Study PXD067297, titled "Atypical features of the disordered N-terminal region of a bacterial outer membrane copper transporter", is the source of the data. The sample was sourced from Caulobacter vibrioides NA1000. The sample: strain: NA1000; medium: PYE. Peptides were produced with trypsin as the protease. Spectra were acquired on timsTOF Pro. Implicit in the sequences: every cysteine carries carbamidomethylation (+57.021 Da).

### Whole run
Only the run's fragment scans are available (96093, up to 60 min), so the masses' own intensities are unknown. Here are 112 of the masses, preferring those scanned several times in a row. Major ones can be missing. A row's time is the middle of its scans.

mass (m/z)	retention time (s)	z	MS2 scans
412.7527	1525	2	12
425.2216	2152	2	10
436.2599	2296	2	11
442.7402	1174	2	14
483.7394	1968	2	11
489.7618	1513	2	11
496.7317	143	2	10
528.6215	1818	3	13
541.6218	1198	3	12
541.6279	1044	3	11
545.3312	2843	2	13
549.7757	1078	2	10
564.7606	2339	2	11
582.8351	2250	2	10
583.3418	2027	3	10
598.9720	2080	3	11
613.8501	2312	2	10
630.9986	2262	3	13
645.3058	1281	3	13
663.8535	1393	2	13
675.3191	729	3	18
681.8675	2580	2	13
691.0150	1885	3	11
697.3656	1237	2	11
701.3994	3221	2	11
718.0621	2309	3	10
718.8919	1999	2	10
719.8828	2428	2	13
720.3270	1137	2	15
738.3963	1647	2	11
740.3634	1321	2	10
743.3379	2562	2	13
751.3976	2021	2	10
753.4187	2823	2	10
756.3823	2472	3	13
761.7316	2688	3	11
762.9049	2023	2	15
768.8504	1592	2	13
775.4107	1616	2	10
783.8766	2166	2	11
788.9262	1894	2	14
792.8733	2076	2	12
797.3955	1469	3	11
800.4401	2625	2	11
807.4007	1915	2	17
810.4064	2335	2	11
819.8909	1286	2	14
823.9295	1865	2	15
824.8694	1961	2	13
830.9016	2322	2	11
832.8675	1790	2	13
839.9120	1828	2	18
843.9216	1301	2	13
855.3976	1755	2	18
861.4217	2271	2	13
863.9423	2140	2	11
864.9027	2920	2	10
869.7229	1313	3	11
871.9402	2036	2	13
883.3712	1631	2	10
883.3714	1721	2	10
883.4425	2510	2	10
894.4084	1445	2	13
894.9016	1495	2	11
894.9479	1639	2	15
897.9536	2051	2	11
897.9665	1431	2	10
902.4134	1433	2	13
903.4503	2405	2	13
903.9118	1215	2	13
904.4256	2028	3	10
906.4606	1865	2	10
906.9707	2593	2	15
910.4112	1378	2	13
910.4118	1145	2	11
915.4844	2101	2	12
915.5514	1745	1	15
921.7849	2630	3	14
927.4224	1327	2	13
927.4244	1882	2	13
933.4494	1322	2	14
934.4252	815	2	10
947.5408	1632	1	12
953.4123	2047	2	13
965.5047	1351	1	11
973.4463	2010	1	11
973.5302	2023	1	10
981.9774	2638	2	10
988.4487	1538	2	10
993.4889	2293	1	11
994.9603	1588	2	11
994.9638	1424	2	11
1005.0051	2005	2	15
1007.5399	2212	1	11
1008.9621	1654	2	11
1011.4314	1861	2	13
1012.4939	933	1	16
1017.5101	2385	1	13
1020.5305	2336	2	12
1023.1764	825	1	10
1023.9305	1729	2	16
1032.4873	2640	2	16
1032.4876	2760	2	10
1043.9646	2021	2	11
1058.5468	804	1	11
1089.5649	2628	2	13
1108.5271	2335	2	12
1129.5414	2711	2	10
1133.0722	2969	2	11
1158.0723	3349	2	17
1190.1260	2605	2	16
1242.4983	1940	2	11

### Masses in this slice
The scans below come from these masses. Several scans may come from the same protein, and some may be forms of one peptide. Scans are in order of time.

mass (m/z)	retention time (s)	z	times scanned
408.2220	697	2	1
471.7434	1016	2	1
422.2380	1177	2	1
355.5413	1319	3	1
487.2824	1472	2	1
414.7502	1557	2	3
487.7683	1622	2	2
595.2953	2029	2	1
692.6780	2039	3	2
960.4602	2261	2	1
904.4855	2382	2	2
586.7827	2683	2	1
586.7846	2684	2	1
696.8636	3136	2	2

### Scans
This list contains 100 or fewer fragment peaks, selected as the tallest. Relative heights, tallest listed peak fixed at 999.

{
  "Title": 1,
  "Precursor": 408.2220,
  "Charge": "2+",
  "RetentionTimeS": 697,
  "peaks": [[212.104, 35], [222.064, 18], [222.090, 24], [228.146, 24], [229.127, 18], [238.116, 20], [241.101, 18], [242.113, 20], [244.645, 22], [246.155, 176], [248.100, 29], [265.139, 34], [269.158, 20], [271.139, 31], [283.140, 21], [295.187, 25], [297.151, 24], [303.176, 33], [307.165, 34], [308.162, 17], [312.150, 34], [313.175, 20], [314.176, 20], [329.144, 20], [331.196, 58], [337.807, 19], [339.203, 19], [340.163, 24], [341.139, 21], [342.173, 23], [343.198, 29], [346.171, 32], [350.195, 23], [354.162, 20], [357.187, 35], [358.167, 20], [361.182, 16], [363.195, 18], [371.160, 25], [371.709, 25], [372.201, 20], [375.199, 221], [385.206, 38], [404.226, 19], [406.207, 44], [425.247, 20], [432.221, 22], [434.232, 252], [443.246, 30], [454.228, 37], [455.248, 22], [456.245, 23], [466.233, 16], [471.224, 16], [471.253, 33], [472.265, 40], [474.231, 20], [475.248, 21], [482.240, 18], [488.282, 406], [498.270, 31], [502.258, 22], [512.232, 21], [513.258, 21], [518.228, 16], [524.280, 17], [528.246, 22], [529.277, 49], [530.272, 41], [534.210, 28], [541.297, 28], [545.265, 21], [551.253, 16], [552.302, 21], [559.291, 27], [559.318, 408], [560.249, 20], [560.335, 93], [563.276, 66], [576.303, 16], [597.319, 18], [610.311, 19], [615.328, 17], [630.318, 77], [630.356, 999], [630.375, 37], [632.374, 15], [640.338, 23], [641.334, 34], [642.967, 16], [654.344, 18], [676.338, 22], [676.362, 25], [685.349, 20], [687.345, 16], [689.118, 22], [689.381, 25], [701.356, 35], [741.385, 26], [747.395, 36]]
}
Matched peaks: y2 = 246.155; y3 = 375.199; y4 = 488.282; y4^2+ = 244.645; y5 = 559.318; y6 = 630.356; y2-18 = 228.146; y3-18 = 357.187; y3-17 = 358.167; y4-17 = 471.253; y6-17^2+ = 307.165; y7-17 = 741.385; a3 = 229.127; internal QAA = 271.139; internal AALE = 385.206
Candidates: {"GQAALEAR": "fairly high, 95%"}

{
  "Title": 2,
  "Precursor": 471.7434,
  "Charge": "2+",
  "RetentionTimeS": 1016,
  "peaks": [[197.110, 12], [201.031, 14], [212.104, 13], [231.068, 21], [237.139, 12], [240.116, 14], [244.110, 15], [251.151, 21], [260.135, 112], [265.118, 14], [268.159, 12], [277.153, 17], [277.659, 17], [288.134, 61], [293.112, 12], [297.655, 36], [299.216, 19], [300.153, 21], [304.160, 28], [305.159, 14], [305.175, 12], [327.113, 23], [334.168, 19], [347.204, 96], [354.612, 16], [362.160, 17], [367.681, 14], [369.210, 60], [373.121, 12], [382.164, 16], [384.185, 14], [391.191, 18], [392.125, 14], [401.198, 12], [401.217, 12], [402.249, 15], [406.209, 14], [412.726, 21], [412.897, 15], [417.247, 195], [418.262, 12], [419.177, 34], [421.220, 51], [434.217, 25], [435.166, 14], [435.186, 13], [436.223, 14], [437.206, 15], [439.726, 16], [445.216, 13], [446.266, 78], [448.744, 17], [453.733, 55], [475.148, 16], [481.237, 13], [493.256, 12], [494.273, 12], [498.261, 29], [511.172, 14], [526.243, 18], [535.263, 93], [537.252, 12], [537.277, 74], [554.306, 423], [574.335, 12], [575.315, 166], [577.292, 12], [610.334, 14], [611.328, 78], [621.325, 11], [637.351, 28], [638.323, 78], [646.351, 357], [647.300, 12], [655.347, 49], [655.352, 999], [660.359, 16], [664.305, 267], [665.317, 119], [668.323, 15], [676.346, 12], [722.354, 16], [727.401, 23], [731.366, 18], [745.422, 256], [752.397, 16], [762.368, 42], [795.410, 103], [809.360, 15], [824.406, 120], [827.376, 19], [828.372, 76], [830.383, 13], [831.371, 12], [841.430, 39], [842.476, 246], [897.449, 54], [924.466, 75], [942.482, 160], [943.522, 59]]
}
Matched peaks: y2 = 304.160; y3 = 417.247; y4 = 554.306; y4^2+ = 277.659; y5 = 655.352; y6 = 841.430; y6^2+ = 421.220; b2 = 288.134; b4 = 526.243; y4-17 = 537.277; y5-18 = 637.351; y5-17 = 638.323; y6-17 = 824.406; a2 = 260.135; precursor = 942.482
Candidates: {"TWTHLER": "high, 99%"}
Further peaks fit a co-eluting peptide: LYETCVR, charge 2, m/z 470.73; its peaks: b2 = 277.153; y3 = 434.217; y4 = 535.263; y5 = 664.305; y6 = 827.376

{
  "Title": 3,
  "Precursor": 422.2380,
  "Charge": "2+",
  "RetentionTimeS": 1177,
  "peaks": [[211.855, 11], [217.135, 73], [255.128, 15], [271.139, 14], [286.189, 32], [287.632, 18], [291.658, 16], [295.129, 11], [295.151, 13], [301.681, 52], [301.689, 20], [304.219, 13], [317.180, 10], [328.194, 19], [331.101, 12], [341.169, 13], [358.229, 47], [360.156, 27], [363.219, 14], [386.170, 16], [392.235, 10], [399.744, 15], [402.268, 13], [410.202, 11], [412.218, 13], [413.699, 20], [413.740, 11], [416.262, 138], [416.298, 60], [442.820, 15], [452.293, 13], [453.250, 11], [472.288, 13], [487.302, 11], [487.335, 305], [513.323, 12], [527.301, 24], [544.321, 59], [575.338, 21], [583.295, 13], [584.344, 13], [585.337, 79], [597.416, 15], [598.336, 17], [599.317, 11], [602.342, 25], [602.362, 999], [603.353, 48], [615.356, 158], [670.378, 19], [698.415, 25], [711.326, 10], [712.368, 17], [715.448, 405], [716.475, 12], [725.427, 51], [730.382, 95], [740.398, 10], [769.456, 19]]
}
Matched peaks: y4 = 416.262; y5 = 544.321; y6 = 615.356; y7 = 730.382; y3-17 = 328.194; y5-17 = 527.301; y6-17 = 598.336; y7-18 = 712.368; b4-18 = 410.202
Candidates: {"LDAQALGR": "high, 99%"}

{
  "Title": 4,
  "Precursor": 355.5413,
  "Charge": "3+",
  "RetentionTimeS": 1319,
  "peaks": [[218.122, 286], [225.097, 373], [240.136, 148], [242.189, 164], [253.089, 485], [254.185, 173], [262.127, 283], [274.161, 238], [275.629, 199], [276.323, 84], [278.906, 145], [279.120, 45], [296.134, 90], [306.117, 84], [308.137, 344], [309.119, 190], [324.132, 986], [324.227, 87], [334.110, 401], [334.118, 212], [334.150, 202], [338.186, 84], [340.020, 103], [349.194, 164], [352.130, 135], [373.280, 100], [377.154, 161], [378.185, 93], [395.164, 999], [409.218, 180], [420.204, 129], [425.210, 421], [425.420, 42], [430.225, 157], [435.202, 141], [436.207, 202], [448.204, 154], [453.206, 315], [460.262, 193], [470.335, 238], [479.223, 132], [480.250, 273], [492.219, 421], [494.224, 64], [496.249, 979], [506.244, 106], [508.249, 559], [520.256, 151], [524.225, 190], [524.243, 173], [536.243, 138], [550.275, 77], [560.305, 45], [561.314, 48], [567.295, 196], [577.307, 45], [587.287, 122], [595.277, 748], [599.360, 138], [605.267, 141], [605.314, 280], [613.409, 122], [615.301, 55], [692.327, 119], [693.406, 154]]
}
Matched peaks: y3 = 373.280; y4 = 470.335; b4 = 453.206; b5 = 524.243; b6 = 595.277; b7 = 692.327; b4-18 = 435.202; b5-18 = 506.244; a4 = 425.210; a5 = 496.249
Candidates: {"SIDHAAPILK": "fairly high, 90%"}

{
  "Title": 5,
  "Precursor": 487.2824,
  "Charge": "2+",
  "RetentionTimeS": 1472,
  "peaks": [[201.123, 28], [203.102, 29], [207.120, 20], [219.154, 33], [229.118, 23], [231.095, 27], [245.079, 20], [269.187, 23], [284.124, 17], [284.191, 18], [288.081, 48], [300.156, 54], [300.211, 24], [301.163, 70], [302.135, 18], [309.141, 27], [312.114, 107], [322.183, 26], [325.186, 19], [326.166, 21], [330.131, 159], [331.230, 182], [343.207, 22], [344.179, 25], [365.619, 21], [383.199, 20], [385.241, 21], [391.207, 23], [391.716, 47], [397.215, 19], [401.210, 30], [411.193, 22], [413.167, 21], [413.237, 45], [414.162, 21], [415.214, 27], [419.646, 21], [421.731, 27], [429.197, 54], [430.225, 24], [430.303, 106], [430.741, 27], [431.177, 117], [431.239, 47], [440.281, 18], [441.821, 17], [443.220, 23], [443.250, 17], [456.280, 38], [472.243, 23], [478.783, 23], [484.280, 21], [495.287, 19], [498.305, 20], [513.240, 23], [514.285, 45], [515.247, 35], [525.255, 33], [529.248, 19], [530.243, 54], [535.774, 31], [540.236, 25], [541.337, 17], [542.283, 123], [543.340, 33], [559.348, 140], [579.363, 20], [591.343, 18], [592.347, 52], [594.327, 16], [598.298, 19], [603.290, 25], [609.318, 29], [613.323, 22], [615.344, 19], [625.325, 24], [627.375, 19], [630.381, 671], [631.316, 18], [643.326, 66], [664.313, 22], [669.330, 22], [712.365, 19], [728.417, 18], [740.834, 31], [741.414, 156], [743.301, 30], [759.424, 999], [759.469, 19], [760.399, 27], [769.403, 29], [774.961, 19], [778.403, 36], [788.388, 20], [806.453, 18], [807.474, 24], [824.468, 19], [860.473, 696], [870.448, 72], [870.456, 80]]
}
Matched peaks: y3 = 331.230; y4 = 430.303; y5 = 559.348; y6 = 630.381; y7 = 759.424; y8 = 860.473; y8^2+ = 430.741; b3 = 344.179; b4 = 415.214; b6 = 643.326; y2-17 = 201.123; y5-18 = 541.337; y7-18 = 741.414; y8-18^2+ = 421.731; b3-18 = 326.166; b4-18 = 397.215; b6-18 = 625.325; internal EV = 229.118; internal TEA-18 = 284.124; internal AEV = 300.156; internal TEA = 302.135; internal EAE = 330.131; internal AEVL = 413.237; internal EAEV = 429.197; internal TEAE = 431.177
Candidates: {"LTEAEVLAK": "high, 99%"}

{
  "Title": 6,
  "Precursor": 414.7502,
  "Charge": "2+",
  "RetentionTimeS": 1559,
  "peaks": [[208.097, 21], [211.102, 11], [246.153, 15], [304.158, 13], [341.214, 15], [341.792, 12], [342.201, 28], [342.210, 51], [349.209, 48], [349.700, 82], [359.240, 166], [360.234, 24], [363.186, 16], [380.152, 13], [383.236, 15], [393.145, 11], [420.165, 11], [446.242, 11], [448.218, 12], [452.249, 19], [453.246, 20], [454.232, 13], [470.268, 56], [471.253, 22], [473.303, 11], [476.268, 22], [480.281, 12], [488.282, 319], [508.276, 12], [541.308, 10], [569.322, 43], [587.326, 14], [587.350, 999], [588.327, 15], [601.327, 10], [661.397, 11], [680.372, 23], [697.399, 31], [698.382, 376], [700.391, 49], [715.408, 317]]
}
Matched peaks: y2 = 246.153; y3 = 359.240; y4 = 488.282; y5 = 587.350; y6 = 715.408; b3 = 341.214; y3-17 = 342.210; y4-18 = 470.268; y4-17 = 471.253; y6-18 = 697.399; y6-17 = 698.382; b4-18 = 452.249; internal VEL = 342.201
Candidates: {"LQVELAR": "high, 99%"}

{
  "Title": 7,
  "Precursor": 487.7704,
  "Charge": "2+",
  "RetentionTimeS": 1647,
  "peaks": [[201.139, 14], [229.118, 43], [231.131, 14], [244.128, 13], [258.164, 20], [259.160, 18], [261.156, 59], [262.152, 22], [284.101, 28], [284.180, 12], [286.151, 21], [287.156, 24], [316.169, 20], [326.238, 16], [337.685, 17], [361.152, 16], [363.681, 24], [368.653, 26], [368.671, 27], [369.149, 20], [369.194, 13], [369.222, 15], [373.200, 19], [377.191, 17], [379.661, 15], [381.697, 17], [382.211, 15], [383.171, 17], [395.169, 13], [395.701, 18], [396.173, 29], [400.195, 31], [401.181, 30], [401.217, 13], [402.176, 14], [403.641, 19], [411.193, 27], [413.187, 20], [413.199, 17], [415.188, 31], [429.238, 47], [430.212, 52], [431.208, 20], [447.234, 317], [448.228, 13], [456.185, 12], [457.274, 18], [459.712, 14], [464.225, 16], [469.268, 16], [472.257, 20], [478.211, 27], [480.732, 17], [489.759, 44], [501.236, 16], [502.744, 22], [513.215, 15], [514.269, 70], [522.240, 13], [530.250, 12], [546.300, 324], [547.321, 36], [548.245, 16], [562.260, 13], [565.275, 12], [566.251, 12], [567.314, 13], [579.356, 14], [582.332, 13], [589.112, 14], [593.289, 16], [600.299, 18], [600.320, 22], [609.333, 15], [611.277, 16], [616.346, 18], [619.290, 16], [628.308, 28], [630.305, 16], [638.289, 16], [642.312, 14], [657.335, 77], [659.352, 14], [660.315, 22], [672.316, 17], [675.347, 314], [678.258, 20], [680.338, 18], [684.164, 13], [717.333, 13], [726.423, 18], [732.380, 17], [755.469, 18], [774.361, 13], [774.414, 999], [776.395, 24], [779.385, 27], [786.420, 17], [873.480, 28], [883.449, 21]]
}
Matched peaks: y2 = 261.156; y3 = 447.234; y4 = 546.300; y5 = 675.347; y6 = 774.414; y7 = 873.480; b4 = 429.238; y2-17 = 244.128; y3-17 = 430.212; y5-18 = 657.335; internal VE = 229.118; internal VWN = 400.195; internal VEVW = 514.269
Candidates: {"TVVEVWNK": "high, 99%"}

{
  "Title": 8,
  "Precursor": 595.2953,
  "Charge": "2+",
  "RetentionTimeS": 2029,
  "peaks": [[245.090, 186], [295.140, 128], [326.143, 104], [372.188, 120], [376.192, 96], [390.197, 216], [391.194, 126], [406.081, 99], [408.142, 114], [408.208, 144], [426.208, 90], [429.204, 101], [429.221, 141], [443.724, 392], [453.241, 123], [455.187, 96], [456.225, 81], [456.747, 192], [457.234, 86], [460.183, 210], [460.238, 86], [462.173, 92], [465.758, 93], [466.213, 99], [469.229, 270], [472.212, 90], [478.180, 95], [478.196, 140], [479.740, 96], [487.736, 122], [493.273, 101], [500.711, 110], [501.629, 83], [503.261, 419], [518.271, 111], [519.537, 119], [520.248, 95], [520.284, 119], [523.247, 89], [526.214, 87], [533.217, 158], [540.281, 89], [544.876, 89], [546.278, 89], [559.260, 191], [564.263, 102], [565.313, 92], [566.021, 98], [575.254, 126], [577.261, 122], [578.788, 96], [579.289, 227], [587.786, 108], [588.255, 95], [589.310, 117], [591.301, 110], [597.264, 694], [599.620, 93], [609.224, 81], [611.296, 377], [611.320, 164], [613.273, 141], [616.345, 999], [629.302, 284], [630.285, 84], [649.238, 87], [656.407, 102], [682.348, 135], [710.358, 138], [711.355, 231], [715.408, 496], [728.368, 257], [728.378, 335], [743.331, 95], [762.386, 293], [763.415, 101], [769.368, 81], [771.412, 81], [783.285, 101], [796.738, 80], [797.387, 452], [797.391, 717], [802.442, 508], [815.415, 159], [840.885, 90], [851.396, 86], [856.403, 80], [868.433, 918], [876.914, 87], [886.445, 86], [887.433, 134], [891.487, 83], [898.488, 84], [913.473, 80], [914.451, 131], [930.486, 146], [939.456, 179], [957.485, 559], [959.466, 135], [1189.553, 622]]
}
Matched peaks: y10 = 914.451; b6 = 629.302; b7 = 728.368; b8 = 815.415; b9 = 886.445; b10 = 957.485; b6-18 = 611.296; b7-18 = 710.358; b7-17 = 711.355; b8-18 = 797.391; b9-18 = 868.433; b10-18 = 939.456; internal PGAQVS = 540.281
Candidates: {"QFPGAQVSAAVD": "high, 99%"}

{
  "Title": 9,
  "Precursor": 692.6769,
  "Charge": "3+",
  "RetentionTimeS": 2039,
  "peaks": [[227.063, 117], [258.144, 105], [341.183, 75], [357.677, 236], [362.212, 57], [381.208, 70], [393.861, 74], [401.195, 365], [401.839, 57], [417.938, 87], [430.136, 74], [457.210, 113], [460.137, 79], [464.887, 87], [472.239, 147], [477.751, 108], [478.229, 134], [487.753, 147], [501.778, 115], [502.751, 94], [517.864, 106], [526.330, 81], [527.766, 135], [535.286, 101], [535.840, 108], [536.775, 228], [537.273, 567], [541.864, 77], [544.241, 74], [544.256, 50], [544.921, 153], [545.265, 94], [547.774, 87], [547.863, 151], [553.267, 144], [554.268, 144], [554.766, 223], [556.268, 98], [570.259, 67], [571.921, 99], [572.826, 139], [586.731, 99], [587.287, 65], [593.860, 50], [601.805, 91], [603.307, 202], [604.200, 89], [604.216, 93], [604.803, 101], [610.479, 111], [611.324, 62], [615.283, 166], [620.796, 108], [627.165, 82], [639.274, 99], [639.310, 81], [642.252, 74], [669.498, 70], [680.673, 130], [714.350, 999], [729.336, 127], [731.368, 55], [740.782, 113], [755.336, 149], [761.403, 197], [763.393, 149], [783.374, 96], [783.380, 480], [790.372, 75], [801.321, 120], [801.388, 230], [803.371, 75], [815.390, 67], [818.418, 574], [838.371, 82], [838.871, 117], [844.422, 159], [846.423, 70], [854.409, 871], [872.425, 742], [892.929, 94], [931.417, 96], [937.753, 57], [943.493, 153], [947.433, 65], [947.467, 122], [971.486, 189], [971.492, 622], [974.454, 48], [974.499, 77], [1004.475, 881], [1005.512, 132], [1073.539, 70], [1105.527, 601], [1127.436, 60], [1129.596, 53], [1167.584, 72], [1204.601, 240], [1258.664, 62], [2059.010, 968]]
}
Matched peaks: y6 = 761.403; y6^2+ = 381.208; y7 = 818.418; y8 = 947.467; y9 = 1004.475; y9^2+ = 502.751; y10 = 1105.527; y10^2+ = 553.267; y11 = 1204.601; y14^2+ = 731.368; b4 = 457.210; b5 = 544.241; b6 = 615.283; b7 = 714.350; b7^2+ = 357.677; b8 = 801.388; b8^2+ = 401.195; b9 = 872.425; b10 = 971.492; b11^2+ = 536.775; b17^2+ = 838.371; y10-18^2+ = 544.256; b8-18 = 783.374; b9-18 = 854.409; b11-18^2+ = 527.766; b12-18^2+ = 556.268; b13-18^2+ = 620.796; b15-18^2+ = 729.336; a6 = 587.287; a9 = 844.422; a10 = 943.493; internal SAV = 258.144; b17^2+ isotope = 838.871
Candidates: {"RNDASAVSAVTGEGCEALLR": "high, 99%"}

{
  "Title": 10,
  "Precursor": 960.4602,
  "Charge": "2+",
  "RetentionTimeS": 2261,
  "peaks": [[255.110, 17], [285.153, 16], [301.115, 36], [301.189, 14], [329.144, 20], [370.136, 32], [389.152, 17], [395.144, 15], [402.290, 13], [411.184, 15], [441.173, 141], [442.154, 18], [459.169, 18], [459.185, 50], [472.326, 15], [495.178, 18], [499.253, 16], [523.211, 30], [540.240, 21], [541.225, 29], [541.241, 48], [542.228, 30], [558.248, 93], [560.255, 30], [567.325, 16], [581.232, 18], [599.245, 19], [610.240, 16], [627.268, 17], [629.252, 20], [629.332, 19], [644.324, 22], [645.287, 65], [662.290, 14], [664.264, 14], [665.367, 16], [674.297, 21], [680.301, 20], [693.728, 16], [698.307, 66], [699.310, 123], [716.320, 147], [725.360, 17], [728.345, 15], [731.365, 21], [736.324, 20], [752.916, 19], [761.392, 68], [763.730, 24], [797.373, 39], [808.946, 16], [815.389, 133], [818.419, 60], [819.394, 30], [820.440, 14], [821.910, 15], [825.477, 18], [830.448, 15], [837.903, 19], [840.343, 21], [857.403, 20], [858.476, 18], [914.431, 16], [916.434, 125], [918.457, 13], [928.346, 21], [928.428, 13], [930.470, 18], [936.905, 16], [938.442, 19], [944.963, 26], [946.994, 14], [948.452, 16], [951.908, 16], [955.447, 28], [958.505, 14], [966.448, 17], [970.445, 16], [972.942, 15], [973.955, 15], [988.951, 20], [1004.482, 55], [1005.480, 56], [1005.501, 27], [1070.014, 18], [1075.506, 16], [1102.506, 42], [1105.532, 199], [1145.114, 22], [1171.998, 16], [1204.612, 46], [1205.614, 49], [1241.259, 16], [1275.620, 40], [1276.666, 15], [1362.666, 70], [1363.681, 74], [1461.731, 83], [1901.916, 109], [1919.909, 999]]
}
Against scan 9, the neutral mass is about 156.10 Da lighter. Shared peaks include that scan's y6, y7, y9, y10, y11 and y14^2+. Shifted by that mass: scan 9's b4 to 301.115 (b3 here), b6 to 459.185 (b5 here), b7 to 558.248 (b6 here), b8 to 645.287 (b7 here), b9 to 716.320 (b8 here).
Matched peaks: y4 = 472.326; y6 = 761.392; y7 = 818.419; y9 = 1004.482; y10 = 1105.532; y11 = 1204.612; y12 = 1275.620; y13 = 1362.666; y14 = 1461.731; y14^2+ = 731.365; b3 = 301.115; b5 = 459.185; b6 = 558.248; b7 = 645.287; b8 = 716.320; b9 = 815.389; b10 = 916.434; b12 = 1102.506; b4-18 = 370.136; b5-18 = 441.173; b5-17 = 442.154; b6-18 = 540.240; b6-17 = 541.225; b7-18 = 627.268; b8-18 = 698.307; b9-18 = 797.373; b11-18 = 955.447; precursor = 1919.909; y9 isotope = 1005.480; y11 isotope = 1205.614; y13 isotope = 1363.681
Candidates: {"NDASAVSAVTGEGCEALLR": "high, 99%"}

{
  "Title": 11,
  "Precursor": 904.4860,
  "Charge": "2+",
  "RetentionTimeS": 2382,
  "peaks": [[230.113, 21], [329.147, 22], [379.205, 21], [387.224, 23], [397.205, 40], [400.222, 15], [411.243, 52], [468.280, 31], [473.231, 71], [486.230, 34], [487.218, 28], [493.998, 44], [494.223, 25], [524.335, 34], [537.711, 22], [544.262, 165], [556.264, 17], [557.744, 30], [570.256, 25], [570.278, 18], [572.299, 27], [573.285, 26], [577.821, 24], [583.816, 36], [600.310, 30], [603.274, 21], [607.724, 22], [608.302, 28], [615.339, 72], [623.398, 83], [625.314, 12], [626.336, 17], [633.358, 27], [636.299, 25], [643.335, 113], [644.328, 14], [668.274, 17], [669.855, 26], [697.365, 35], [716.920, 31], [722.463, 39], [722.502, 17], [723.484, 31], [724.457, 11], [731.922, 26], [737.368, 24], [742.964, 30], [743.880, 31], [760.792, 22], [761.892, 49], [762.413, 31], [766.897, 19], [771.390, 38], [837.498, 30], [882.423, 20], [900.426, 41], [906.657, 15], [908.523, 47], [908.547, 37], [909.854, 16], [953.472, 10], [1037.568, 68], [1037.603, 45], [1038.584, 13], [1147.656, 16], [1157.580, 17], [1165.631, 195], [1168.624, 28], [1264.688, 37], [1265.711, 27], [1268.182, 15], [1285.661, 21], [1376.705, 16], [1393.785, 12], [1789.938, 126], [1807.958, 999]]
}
Matched peaks: y3 = 411.243; y4 = 524.335; y5 = 623.398; y6 = 722.463; y7 = 837.498; y8 = 908.523; y9 = 1037.568; y10 = 1165.631; y11 = 1264.688; y12^2+ = 697.365; y13^2+ = 761.892; b5 = 544.262; b6 = 643.335; b7 = 771.390; b8 = 900.426; y12-17 = 1376.705; b4-18 = 397.205; b6-18 = 625.314; b8-18 = 882.423; b9-18 = 953.472
Candidates: {"ATLEEVQEADVVLHVR": "high, 99%"}

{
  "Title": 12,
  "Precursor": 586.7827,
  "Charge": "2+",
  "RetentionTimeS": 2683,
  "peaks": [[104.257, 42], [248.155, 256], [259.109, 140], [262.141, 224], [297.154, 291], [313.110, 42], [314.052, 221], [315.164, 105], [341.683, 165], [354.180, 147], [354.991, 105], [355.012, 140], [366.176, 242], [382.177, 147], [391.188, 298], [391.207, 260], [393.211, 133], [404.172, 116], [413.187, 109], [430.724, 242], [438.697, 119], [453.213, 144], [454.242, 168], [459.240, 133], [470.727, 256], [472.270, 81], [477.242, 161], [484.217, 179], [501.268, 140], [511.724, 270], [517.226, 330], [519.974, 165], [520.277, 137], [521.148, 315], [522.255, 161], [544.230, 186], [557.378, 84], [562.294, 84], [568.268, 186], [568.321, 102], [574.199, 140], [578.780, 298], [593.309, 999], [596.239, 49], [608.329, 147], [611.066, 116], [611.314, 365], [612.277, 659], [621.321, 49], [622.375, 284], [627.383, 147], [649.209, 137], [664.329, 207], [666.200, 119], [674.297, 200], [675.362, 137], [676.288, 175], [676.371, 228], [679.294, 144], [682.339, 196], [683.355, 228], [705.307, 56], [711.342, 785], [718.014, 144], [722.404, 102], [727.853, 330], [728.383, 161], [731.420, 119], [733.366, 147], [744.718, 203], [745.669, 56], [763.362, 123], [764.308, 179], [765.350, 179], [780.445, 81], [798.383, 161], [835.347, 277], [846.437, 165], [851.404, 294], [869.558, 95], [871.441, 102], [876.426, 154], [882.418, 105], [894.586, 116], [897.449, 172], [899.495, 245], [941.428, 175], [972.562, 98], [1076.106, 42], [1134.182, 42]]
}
Relative to scan 8, the neutral mass is about 17.03 Da lighter. Shifted by that mass: that scan's b6 to 612.277, b7 to 711.342, b8 to 798.383.
Matched peaks: b2 = 259.109; b4 = 413.187; b5 = 484.217; b6 = 612.277; b7 = 711.342; b8 = 798.383; y10-17 = 897.449; b9-18 = 851.404; a7 = 683.355
Candidates: {"(pyro)-QFPGAQVSAAVD": "fairly high, 90%"}

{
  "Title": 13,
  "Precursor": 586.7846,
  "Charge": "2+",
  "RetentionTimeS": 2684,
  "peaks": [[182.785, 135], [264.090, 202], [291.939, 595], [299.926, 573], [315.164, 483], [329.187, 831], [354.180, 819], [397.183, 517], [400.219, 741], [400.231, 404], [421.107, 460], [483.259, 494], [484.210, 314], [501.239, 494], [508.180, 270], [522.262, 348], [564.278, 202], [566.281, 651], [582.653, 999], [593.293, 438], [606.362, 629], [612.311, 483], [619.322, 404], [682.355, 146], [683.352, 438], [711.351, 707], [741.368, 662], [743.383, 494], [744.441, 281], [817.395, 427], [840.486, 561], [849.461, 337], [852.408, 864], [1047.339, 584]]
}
Matched peaks: y9 = 817.395; b5 = 484.210; b7 = 711.351; a7 = 683.352
Candidates: {"(pyro)-QFPGAQVSAAVD": "fairly high, 90%"}

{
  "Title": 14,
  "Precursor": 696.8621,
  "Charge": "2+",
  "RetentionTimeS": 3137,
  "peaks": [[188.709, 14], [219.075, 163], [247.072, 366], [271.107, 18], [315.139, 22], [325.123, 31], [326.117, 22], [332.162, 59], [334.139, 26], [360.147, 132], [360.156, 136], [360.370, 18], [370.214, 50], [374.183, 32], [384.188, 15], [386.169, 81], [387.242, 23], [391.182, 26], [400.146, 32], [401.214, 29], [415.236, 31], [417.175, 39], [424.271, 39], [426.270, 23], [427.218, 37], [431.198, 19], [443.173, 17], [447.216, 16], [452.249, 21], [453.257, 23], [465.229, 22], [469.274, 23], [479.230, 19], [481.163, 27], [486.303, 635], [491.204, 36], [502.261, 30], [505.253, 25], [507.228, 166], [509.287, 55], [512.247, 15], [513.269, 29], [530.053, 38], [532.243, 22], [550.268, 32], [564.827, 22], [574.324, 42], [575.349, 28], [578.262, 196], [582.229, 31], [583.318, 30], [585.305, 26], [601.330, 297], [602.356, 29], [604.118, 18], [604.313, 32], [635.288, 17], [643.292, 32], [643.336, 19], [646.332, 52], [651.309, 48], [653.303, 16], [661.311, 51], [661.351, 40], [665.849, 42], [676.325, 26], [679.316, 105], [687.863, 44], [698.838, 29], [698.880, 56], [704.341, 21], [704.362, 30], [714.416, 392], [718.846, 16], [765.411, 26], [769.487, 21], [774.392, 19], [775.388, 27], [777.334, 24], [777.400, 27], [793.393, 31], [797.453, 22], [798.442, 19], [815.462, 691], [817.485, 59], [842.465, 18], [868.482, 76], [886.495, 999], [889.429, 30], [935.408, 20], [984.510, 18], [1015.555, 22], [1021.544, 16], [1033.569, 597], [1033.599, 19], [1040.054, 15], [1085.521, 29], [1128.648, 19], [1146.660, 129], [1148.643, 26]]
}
Matched peaks: y4 = 486.303; y5 = 601.330; y6 = 714.416; y7 = 815.462; y8 = 886.495; y9 = 1033.569; y10 = 1146.660; b2 = 247.072; b3 = 360.156; b4 = 507.228; b5 = 578.262; b6 = 679.316; y4-17 = 469.274; y5-18 = 583.318; y7-18 = 797.453; y7-17 = 798.442; y8-18 = 868.482; y9-18 = 1015.555; y10-18 = 1128.648; y10-18^2+ = 564.827; b6-18 = 661.311; b7-18 = 774.392; b8-18 = 889.429; a3 = 332.162; a4 = 479.230; a5 = 550.268; precursor-18^2+ = 687.863; internal TLDP = 427.218
Candidates: {"DMLFATLDPTLR": "high, 99%"}

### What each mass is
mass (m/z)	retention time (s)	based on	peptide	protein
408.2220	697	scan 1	GQAALEAR	hflX
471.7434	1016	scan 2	TWTHLER	hflX
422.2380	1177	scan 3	LDAQALGR	hflX
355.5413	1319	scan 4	SIDHAAPILK	hflX
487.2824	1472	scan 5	LTEAEVLAK	hflX
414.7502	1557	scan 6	LQVELAR	hflX
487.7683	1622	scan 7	TVVEVWNK	hflX
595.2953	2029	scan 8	QFPGAQVSAAVD	hflX
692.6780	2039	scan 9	RNDASAVSAVTGEGCEALLR	hflX
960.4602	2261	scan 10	NDASAVSAVTGEGCEALLR	hflX
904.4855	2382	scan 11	ATLEEVQEADVVLHVR	hflX
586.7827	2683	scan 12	(pyro)-QFPGAQVSAAVD	hflX
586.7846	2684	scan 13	(pyro)-QFPGAQVSAAVD	hflX
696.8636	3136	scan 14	DMLFATLDPTLR	hflX

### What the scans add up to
- Scans 1, 2, 3, 4, 5, 6, 7, 8, 9, 10, 11, 12, 13 and 14: 12 peptides of GTPase HflX (hflX, A0A0H3C7H6). These scans cover residues 8-17, 29-36, 137-143, 154-160, 233-253, 285-300, 330-337, 355-374, 424-431 and 435-446 of its 446 residues.